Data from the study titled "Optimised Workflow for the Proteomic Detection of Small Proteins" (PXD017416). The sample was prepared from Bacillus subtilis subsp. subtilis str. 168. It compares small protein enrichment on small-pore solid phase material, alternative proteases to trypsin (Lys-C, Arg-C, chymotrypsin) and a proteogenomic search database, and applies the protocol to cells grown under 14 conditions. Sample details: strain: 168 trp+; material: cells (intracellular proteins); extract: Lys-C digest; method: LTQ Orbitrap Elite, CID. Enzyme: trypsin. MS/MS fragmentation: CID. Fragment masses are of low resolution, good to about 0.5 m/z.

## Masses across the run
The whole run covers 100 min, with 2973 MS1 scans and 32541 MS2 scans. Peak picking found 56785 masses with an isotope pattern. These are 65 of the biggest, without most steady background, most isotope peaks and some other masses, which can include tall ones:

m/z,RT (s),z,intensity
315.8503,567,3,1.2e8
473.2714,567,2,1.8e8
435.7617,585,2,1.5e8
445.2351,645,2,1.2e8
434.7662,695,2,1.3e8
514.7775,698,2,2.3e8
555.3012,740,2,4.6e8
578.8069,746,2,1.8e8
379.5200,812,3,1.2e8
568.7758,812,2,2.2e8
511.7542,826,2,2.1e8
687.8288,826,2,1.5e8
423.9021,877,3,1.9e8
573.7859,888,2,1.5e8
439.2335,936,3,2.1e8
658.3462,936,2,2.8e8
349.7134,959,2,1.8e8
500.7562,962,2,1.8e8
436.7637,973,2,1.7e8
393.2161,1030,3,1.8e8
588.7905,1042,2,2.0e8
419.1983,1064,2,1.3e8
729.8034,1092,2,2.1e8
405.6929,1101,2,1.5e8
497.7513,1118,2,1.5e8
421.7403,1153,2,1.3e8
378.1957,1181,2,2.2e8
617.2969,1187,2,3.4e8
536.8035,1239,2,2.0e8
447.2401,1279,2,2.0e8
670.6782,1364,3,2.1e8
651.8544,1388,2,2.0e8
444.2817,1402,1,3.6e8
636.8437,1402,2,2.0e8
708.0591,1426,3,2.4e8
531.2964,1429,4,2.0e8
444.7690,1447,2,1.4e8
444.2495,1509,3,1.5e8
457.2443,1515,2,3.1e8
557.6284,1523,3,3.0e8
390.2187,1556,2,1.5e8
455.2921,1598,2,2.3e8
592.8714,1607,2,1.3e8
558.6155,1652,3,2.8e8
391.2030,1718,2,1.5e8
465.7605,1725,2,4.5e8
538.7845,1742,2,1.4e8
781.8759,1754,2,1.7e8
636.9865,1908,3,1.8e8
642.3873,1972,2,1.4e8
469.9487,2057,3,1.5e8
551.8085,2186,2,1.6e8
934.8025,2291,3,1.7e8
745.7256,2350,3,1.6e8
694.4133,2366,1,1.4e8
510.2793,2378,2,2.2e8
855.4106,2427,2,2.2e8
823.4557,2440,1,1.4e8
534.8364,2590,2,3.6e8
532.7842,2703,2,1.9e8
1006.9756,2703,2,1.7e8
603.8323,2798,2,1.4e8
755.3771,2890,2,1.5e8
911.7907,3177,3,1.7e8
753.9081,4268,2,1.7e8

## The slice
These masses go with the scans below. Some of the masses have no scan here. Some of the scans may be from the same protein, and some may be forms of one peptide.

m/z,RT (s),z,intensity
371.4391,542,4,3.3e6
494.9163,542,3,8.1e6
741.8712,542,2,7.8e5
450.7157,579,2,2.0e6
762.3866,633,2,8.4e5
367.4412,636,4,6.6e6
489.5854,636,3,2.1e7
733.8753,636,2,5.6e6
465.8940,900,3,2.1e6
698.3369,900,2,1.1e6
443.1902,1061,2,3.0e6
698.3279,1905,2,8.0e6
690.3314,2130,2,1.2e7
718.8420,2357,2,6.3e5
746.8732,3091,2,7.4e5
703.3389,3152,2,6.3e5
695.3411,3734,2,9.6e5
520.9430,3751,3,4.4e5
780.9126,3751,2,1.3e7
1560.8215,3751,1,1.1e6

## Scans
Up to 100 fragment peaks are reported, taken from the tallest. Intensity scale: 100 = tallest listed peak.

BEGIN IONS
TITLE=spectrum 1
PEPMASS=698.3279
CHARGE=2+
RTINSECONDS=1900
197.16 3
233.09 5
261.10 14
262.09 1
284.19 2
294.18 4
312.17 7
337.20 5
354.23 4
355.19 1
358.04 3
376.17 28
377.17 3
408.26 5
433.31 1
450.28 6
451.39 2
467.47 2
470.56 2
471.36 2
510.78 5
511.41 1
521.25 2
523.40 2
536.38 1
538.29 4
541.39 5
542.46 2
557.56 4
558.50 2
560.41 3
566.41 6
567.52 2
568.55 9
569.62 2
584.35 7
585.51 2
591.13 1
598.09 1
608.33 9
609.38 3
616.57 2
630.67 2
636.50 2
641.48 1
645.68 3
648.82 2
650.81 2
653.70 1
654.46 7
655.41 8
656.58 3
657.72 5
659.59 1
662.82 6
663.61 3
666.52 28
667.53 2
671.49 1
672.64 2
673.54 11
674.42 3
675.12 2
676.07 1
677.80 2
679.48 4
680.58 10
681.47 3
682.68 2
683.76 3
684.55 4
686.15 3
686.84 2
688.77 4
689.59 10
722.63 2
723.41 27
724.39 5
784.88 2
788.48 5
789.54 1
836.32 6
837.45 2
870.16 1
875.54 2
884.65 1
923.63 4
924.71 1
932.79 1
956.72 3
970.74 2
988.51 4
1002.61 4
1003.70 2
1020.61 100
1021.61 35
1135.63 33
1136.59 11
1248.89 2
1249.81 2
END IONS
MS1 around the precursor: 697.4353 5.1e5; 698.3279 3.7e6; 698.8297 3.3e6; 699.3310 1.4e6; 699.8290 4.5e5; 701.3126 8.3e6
What each peak is:
ion	m/z
y3	408.26
y5	608.33
y6	723.41
y8	923.63
y9	1020.61
y9 2+	510.78
y10	1135.63
y10 2+	568.55
b3	376.17
b5	560.41
b6	673.54
b7	788.48
b9	988.51
y9-H2O	1002.61
b6-H2O	655.41
a2	233.09
y2 or b2	261.10
parent-H2O 2+	689.59
b3 M+1	377.17
y5 M+1	609.38
b6-H2O M+1	656.58
b6 M+1	674.42
y6 M+1	724.39
b7 M+1	789.54
y8 M+1	924.71
y9-H2O M+1	1003.70
y9 M+1	1021.61
y10 M+1	1136.59
Interpretation: M(+15.99)LDPSIDSLM(+15.99)NK
P(correct): 99%
From: DNA-directed RNA polymerase subunit omega (rpoZ, O35011)

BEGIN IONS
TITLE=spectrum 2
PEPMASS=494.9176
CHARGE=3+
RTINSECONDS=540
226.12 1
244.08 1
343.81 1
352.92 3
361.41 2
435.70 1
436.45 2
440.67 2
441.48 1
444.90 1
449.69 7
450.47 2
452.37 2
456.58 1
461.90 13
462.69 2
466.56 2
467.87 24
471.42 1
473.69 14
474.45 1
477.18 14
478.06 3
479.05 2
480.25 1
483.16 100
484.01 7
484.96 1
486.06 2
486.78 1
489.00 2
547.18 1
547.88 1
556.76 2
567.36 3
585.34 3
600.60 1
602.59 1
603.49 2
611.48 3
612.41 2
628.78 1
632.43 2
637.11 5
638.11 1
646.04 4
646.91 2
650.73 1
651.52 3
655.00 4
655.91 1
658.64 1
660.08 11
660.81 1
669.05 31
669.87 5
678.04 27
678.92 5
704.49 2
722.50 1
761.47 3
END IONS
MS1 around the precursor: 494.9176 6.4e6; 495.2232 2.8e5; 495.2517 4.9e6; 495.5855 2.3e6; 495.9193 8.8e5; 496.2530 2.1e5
What each peak is:
ion	m/z
y5	585.34
y8 2+	483.16
y11 2+	678.04
b6	761.47
b7 2+	449.69
b11 2+	669.05
y5-H2O	567.36
y8-H2O 2+	473.69
b11-H2O 2+	660.08
Interpretation: KDQM(+15.99)IEHTISHK
P(correct): 99%
From: DNA-directed RNA polymerase subunit omega (rpoZ, O35011)

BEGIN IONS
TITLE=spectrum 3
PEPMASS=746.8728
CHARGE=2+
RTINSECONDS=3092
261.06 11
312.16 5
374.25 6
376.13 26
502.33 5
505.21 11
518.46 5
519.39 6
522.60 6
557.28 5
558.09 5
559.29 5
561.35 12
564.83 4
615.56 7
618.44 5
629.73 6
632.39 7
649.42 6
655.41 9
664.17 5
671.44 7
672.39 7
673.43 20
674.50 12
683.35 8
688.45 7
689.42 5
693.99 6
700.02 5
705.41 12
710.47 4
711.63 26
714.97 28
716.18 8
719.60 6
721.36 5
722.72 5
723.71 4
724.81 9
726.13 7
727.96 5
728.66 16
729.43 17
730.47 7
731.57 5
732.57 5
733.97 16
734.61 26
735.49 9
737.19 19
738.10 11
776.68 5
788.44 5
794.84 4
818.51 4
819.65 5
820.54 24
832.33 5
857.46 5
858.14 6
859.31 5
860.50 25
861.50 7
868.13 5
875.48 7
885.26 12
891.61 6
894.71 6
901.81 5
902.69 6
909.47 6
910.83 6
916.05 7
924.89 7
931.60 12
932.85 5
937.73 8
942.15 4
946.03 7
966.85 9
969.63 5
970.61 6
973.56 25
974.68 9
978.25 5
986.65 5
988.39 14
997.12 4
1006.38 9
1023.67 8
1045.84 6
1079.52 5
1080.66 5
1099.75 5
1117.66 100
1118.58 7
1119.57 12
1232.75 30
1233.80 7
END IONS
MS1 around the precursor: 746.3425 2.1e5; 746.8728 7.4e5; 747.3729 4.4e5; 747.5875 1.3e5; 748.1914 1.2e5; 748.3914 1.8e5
Compared with scan 1, the neutral mass is about 97.09 Da heavier. Shared peaks include scan 1's b3, b6, b7 and b9. Shifted by that mass: that scan's y3 to 505.21 (y4 here), y5 to 705.41 (y6 here), y6 to 820.54 (y7 here), y9 to 1117.66 (y10 here), y10 to 1232.75 (y11 here).
What each peak is:
ion	m/z
y3	374.25
y4	505.21
y5	618.44
y6	705.41
y7	820.54
y10	1117.66
y11	1232.75
b2	261.06
b3	376.13
b6	673.43
b7	788.44
b8	875.48
b9	988.39
b10	1119.57
y6-NH3	688.45
b6-H2O	655.41
b8-H2O	857.46
b9-H2O	970.61
y10 M+1	1118.58
y11 M+1	1233.80
Interpretation: M(+15.99)LDPSIDSLMNKL
P(correct): 99%
From: DNA-directed RNA polymerase subunit omega (rpoZ, O35011)

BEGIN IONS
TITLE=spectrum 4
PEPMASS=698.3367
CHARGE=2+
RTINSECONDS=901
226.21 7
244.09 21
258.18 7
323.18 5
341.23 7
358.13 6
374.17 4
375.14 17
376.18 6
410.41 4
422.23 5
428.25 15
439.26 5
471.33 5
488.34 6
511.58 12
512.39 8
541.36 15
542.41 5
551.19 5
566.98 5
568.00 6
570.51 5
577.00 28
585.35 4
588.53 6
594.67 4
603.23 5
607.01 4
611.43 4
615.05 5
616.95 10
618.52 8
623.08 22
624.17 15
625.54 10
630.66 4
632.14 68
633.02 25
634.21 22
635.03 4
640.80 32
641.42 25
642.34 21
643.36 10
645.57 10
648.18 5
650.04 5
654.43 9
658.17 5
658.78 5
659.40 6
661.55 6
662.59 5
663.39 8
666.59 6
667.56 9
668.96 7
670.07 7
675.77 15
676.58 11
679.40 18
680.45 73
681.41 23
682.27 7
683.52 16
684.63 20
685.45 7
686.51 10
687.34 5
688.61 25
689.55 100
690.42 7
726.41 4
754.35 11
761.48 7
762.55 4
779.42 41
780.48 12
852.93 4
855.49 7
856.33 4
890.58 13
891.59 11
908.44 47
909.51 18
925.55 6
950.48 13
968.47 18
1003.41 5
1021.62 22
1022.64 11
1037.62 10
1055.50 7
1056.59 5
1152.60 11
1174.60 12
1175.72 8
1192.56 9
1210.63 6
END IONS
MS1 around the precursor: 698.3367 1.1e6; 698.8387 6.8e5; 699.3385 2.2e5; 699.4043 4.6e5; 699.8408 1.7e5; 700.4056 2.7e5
What each peak is:
ion	m/z
y2	341.23
y3	428.25
y4	541.36
y5	642.34
y6	779.42
y7	908.44
y8	1021.62
y8 2+	511.58
y9	1152.60
y9 2+	577.00
y10 2+	640.80
b2	244.09
b3	375.14
b4	488.34
b6	754.35
b7	855.49
b8	968.47
b9	1055.50
y2-H2O	323.18
y6-H2O	761.48
b2-H2O	226.21
b3-NH3	358.13
b4-NH3	471.33
b8-H2O	950.48
parent-H2O 2+	689.55
b3 M+1	376.18
y4 M+1	542.41
y5 M+1	643.36
y6-H2O M+1	762.55
y6 M+1	780.48
b7 M+1	856.33
y7 M+1	909.51
y8 M+1	1022.64
b9 M+1	1056.59
Interpretation: DQMIEHTISH(+57.02)K
P(correct): 70%
Next best: DQMIEHTISHK(+57.02) 5%; anything else 25%
The fragments leave the site open.
From: DNA-directed RNA polymerase subunit omega (rpoZ, O35011), if the peptide is right

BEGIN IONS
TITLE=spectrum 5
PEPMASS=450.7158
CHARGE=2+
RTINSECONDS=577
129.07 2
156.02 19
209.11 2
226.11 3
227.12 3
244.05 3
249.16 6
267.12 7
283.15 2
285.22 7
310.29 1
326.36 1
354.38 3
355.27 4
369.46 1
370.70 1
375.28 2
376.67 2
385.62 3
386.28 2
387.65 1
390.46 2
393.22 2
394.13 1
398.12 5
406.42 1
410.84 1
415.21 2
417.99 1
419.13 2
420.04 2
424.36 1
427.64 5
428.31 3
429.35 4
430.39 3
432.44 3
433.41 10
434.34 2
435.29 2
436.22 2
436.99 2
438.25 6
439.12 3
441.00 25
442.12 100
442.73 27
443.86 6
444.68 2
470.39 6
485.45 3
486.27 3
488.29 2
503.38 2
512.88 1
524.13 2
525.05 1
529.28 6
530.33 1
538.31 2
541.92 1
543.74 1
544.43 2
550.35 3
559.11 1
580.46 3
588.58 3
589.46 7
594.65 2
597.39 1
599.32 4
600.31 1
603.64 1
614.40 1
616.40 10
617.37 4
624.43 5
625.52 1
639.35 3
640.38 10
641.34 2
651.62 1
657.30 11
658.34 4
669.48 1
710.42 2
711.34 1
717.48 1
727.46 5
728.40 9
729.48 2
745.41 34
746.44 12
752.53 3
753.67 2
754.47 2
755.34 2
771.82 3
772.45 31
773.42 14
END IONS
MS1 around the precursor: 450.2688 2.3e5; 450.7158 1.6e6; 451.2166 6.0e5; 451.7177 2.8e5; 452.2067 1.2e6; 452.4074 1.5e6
What each peak is:
ion	m/z
y1	156.02
y2	285.22
y3	398.12
y4	529.28
y5	657.30
y6	772.45
b2	244.05
b5	616.40
b6	745.41
y2-H2O	267.12
y5-H2O	639.35
y5-NH3	640.38
b2-H2O	226.11
b3-NH3	355.27
b5-NH3	599.32
b6-H2O	727.46
b6-NH3	728.40
parent-H2O 2+	442.12
y4 M+1	530.33
b5-NH3 M+1	600.31
b5 M+1	617.37
y5-NH3 M+1	641.34
y5 M+1	658.34
b6-NH3 M+1	729.48
b6 M+1	746.44
y6 M+1	773.42
Interpretation: KDQMIEH
P(correct): 99%
From: DNA-directed RNA polymerase subunit omega (rpoZ, O35011)

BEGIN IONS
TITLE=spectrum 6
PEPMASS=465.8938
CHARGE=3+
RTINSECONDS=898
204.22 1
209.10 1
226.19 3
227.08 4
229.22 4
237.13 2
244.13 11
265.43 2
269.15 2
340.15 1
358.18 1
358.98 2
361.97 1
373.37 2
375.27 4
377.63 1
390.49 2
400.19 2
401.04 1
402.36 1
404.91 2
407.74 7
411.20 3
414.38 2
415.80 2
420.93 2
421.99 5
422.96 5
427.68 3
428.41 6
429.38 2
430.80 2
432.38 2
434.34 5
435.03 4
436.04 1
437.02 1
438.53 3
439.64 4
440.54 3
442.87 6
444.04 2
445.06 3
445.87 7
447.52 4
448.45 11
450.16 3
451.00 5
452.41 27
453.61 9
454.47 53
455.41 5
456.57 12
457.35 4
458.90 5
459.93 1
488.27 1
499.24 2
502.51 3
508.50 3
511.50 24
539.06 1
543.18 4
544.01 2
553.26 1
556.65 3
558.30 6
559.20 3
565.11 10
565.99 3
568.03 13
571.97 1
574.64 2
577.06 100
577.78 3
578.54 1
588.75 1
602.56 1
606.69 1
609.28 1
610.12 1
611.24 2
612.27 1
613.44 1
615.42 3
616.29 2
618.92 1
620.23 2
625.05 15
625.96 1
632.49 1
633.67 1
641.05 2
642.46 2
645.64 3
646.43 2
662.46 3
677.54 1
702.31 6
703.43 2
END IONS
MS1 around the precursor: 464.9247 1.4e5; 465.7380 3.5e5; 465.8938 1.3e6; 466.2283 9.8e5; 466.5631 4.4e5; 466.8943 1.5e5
What each peak is:
ion	m/z
y7 2+	454.47
y8 2+	511.50
y9 2+	577.06
b2	244.13
b3	375.27
b10 2+	625.05
y9-H2O 2+	568.03
Interpretation: DQMIEHTISH(+57.02)K
P(correct): 65%
Next best: anything else 35%
From: DNA-directed RNA polymerase subunit omega (rpoZ, O35011), if the peptide is right

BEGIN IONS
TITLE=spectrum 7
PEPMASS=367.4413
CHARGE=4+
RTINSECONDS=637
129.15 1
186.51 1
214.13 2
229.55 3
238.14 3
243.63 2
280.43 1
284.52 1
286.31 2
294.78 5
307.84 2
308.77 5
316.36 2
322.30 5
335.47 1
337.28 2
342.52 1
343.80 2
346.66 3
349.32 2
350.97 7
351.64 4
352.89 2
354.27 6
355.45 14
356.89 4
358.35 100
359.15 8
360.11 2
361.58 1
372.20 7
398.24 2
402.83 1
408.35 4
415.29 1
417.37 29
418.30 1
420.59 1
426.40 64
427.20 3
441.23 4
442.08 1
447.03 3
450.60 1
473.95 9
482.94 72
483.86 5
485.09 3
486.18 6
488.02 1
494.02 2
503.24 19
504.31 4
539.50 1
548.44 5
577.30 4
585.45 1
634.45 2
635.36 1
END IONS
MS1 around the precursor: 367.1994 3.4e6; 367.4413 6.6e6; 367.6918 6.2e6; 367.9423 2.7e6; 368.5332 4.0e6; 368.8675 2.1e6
What each peak is:
ion	m/z
y7 2+	426.40
y8 2+	482.94
y9 2+	548.44
b3	372.20
b4	503.24
y7-H2O 2+	417.37
y8-H2O 2+	473.95
b4-NH3	486.18
b4 M+1	504.31
Interpretation: KDQMIEHTISHK
P(correct): 99%
From: DNA-directed RNA polymerase subunit omega (rpoZ, O35011)

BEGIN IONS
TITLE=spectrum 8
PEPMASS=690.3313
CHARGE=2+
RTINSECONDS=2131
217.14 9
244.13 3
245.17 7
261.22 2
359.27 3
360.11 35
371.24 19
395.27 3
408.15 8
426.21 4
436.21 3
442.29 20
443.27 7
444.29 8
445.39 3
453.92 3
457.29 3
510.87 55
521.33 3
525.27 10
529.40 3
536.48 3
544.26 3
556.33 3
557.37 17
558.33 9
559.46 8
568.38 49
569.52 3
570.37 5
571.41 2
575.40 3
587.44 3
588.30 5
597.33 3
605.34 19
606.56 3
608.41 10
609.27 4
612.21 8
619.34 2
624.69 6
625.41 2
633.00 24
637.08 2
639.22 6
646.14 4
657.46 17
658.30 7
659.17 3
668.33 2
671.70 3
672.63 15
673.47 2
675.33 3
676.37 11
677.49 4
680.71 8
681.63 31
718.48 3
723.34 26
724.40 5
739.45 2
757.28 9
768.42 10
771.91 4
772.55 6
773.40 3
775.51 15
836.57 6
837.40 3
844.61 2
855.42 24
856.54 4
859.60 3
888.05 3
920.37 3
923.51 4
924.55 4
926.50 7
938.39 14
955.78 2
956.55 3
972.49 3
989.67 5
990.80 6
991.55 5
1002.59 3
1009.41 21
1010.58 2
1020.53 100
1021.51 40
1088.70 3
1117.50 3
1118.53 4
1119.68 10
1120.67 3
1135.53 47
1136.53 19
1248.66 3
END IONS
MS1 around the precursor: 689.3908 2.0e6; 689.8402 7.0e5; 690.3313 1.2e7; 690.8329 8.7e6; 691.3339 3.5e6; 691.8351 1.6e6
Relative to scan 1, this peptide measures about 15.99 Da lighter. The peaks in common include that scan's y3, y5, y6, y8, y9, y9 2+, y10 and y10 2+. Shifted by that mass: scan 1's b3 to 360.11, b5 to 544.26, b6 to 657.46, b9 to 972.49.
What each peak is:
ion	m/z
y2	261.22
y3	408.15
y4	521.33
y5	608.41
y6	723.34
y7	836.57
y8	923.51
y9	1020.53
y9 2+	510.87
y10	1135.53
y10 2+	568.38
y11	1248.66
b2	245.17
b3	360.11
b4	457.29
b5	544.26
b6	657.46
b9	972.49
b10	1119.68
y2-NH3	244.13
y9-H2O	1002.59
y10-H2O	1117.50
y10-NH3	1118.53
a2	217.14
parent-H2O 2+	681.63
y5 M+1	609.27
b6 M+1	658.30
y6 M+1	724.40
y7 M+1	837.40
y9 M+1	1021.51
b10 M+1	1120.67
y10 M+1	1136.53
Interpretation: MLDPSIDSLM(+15.99)NK
P(correct): 99%
From: DNA-directed RNA polymerase subunit omega (rpoZ, O35011)

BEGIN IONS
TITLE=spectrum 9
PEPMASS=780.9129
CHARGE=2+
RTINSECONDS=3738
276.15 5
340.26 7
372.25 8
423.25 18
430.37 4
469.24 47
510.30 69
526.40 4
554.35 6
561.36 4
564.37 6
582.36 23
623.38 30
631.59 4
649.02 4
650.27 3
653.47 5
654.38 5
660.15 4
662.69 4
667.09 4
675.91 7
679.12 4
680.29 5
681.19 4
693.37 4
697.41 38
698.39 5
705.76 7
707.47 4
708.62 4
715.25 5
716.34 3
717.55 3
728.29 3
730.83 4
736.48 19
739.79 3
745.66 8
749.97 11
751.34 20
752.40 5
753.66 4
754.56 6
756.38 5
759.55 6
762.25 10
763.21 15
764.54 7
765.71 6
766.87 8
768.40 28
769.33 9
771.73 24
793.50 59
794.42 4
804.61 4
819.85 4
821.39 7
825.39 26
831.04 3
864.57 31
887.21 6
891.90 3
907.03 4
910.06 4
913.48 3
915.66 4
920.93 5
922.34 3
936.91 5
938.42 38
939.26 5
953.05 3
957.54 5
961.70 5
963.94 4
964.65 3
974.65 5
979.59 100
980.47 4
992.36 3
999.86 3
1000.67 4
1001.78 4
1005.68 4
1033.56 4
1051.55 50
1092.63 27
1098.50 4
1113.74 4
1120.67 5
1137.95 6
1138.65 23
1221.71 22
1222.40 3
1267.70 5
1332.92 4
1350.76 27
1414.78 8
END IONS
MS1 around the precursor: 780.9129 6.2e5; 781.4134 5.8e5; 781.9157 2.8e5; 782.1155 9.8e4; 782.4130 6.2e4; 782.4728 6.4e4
What each peak is:
ion	m/z
y2	276.15
y3	423.25
y4	510.30
y5	623.38
y6	736.48
y7	793.50
y8	864.57
y9	979.59
y10	1092.63
y11	1221.71
y12	1350.76
b3	340.26
b4	469.24
b5	582.36
b6	697.41
b7	768.40
b8	825.39
b9	938.42
b10	1051.55
b11	1138.65
b13	1414.78
b5-H2O	564.37
b10-H2O	1033.56
b11-H2O	1120.67
b12-H2O	1267.70
a5	554.35
parent-H2O 2+	771.73
b6 M+1	698.39
b7 M+1	769.33
y7 M+1	794.42
b9 M+1	939.26
y9 M+1	980.47
Interpretation: (+26.02)-ALEEIDAGLLSFEK
P(correct): 90%
From: DNA-directed RNA polymerase subunit omega (rpoZ, O35011)

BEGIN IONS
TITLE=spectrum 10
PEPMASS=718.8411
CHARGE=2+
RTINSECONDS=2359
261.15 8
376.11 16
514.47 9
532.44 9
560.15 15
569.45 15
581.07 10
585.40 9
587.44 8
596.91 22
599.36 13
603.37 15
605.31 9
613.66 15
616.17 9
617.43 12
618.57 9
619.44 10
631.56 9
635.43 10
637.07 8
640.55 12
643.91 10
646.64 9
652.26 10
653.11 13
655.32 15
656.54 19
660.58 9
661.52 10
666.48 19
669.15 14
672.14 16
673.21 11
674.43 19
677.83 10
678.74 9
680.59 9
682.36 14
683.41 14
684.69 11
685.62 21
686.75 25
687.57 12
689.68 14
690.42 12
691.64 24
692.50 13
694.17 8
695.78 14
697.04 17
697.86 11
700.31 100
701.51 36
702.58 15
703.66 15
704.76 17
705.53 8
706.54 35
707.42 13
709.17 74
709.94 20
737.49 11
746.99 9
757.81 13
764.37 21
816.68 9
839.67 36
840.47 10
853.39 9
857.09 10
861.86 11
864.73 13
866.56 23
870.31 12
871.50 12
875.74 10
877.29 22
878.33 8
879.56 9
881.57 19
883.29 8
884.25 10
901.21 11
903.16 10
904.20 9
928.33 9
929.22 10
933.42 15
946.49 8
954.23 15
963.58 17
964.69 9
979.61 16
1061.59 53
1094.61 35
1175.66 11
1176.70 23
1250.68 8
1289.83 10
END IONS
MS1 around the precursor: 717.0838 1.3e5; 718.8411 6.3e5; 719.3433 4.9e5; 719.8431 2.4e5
What each peak is:
ion	m/z
y6	764.37
y7	877.29
y9	1061.59
y11	1289.83
b3	376.11
b5	560.15
b6-H2O	655.32
y2 or b2	261.15
y10 or b10	1176.70
y7 M+1	878.33
Interpretation: M(+15.99)LDPSIDSLM(+57.02)NK
P(correct): 35%
Next best: anything else 65%
From: DNA-directed RNA polymerase subunit omega (rpoZ, O35011), if the peptide is right

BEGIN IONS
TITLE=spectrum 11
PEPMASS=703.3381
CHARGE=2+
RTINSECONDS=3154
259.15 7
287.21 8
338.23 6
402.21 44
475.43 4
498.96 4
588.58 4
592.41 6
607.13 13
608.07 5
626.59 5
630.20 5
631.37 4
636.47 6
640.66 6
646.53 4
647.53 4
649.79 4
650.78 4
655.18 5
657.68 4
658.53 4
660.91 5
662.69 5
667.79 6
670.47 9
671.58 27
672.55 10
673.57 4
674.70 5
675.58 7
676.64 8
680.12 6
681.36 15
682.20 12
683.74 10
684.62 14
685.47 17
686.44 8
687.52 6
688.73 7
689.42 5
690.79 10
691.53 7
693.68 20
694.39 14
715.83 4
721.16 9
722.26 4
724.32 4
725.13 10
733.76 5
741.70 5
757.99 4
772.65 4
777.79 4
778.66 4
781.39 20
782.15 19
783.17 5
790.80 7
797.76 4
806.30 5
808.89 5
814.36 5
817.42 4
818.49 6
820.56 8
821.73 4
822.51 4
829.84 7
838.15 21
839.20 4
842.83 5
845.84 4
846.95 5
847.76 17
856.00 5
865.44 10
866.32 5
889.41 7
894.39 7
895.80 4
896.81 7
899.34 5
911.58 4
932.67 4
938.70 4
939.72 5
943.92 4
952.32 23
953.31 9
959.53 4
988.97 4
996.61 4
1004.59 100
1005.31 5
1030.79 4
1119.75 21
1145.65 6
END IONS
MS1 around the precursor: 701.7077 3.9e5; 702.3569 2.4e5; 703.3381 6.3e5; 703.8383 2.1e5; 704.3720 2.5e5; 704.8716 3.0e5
What each peak is:
ion	m/z
y5	592.41
y7	820.56
y9	1004.59
y10	1119.75
b2	287.21
b3	402.21
b7	814.36
b10	1145.65
y6-H2O	689.42
b6-H2O	681.36
b9-H2O	996.61
a2	259.15
parent-H2O 2+	694.39
y7 M+1	821.73
Interpretation: (+42.01)-MLDPSIDSLMNK
P(correct): 98%
From: DNA-directed RNA polymerase subunit omega (rpoZ, O35011)

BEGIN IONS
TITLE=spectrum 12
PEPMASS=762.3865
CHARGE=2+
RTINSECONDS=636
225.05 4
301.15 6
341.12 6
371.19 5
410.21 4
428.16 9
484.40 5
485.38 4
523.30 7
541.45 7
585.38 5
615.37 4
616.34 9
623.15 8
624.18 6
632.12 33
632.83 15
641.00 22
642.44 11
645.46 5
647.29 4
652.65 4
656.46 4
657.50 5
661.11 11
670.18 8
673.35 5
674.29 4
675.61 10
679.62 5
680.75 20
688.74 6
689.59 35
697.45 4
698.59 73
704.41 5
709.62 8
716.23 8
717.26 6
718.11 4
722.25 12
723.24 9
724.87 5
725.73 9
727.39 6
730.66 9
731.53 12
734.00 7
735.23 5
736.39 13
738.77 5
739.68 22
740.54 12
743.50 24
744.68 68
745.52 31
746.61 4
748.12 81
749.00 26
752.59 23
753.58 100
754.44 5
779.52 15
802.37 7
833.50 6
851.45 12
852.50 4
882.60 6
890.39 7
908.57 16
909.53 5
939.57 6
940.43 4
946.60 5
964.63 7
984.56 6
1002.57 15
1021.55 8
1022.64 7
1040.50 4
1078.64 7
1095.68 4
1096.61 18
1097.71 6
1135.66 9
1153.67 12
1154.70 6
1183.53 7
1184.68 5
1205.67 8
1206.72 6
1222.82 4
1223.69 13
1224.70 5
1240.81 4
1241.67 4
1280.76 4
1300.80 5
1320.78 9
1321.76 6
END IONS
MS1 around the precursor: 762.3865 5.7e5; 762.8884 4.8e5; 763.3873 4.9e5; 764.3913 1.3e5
What each peak is: -
Interpretation: no peptide assigned

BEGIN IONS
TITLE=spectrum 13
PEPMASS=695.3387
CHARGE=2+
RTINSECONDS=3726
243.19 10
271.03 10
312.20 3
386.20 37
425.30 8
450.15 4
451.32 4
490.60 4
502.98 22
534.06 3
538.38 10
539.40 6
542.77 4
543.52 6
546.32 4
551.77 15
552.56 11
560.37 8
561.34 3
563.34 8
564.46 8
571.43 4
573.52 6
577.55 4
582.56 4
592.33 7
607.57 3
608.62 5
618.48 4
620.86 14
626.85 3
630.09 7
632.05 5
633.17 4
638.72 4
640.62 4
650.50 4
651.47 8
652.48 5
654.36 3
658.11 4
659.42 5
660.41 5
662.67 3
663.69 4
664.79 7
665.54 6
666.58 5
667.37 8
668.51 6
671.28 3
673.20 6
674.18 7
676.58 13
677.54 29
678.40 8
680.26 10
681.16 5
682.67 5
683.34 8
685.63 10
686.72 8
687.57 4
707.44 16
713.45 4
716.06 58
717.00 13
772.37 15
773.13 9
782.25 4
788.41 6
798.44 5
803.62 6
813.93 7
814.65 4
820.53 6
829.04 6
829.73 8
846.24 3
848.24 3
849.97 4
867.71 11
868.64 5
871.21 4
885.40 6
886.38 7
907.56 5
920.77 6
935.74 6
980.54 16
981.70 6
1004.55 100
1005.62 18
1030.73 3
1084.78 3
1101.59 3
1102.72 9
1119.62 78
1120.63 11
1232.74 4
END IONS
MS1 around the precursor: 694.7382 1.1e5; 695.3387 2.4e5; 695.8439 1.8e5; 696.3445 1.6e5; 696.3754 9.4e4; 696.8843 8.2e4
Relative to scan 11, the neutral mass is about 16.00 Da lighter. Shared peaks include that scan's y5, y7, y9 and y10. Moved by the same mass: scan 11's b2 to 271.03, b3 to 386.20, b7 to 798.44.
What each peak is:
ion	m/z
y5	592.33
y6	707.44
y7	820.53
y8	907.56
y9	1004.55
y9 2+	502.98
y10	1119.62
y11	1232.74
b2	271.03
b3	386.20
b6	683.34
b7	798.44
b8	885.40
b9-H2O	980.54
a2 or y2-H2O	243.19
b9-H2O M+1	981.70
y9 M+1	1005.62
y10 M+1	1120.63
Interpretation: (+26.02)-MLDPSIDSLMNK
P(correct): 70%
Next best: anything else 30%
From: DNA-directed RNA polymerase subunit omega (rpoZ, O35011), if the peptide is right

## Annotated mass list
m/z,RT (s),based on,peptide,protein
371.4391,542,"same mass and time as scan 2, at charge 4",KDQM(+15.99)IEHTISHK,rpoZ
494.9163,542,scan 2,KDQM(+15.99)IEHTISHK,rpoZ
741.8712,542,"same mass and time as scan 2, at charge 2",KDQM(+15.99)IEHTISHK,rpoZ
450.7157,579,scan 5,KDQMIEH,rpoZ
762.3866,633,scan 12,no label,-
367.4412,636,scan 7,KDQMIEHTISHK,rpoZ
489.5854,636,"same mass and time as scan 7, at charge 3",KDQMIEHTISHK,rpoZ
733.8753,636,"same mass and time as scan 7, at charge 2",KDQMIEHTISHK,rpoZ
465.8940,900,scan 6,DQMIEHTISH(+57.02)K (uncertain),"rpoZ, if the peptide is right"
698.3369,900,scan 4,DQMIEHTISH(+57.02)K (uncertain),"rpoZ, if the peptide is right"
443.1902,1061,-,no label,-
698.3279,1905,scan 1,M(+15.99)LDPSIDSLM(+15.99)NK,rpoZ
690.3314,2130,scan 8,MLDPSIDSLM(+15.99)NK,rpoZ
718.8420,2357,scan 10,M(+15.99)LDPSIDSLM(+57.02)NK (only a guess),"rpoZ, if the peptide is right"
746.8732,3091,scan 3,M(+15.99)LDPSIDSLMNKL,rpoZ
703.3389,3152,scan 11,(+42.01)-MLDPSIDSLMNK,rpoZ
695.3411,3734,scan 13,(+26.02)-MLDPSIDSLMNK (uncertain),"rpoZ, if the peptide is right"
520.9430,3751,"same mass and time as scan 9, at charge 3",(+26.02)-ALEEIDAGLLSFEK,rpoZ
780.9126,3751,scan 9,(+26.02)-ALEEIDAGLLSFEK,rpoZ
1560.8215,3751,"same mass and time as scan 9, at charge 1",(+26.02)-ALEEIDAGLLSFEK,rpoZ

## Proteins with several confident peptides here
- Scans 1, 2, 3, 5, 7, 8, 9 and 11: 5 peptides of DNA-directed RNA polymerase subunit omega (rpoZ, O35011). These scans cover residues 1-13, 34-45 and 50-63 of its 67 residues. Scans 4, 6, 10 and 13 may belong here too.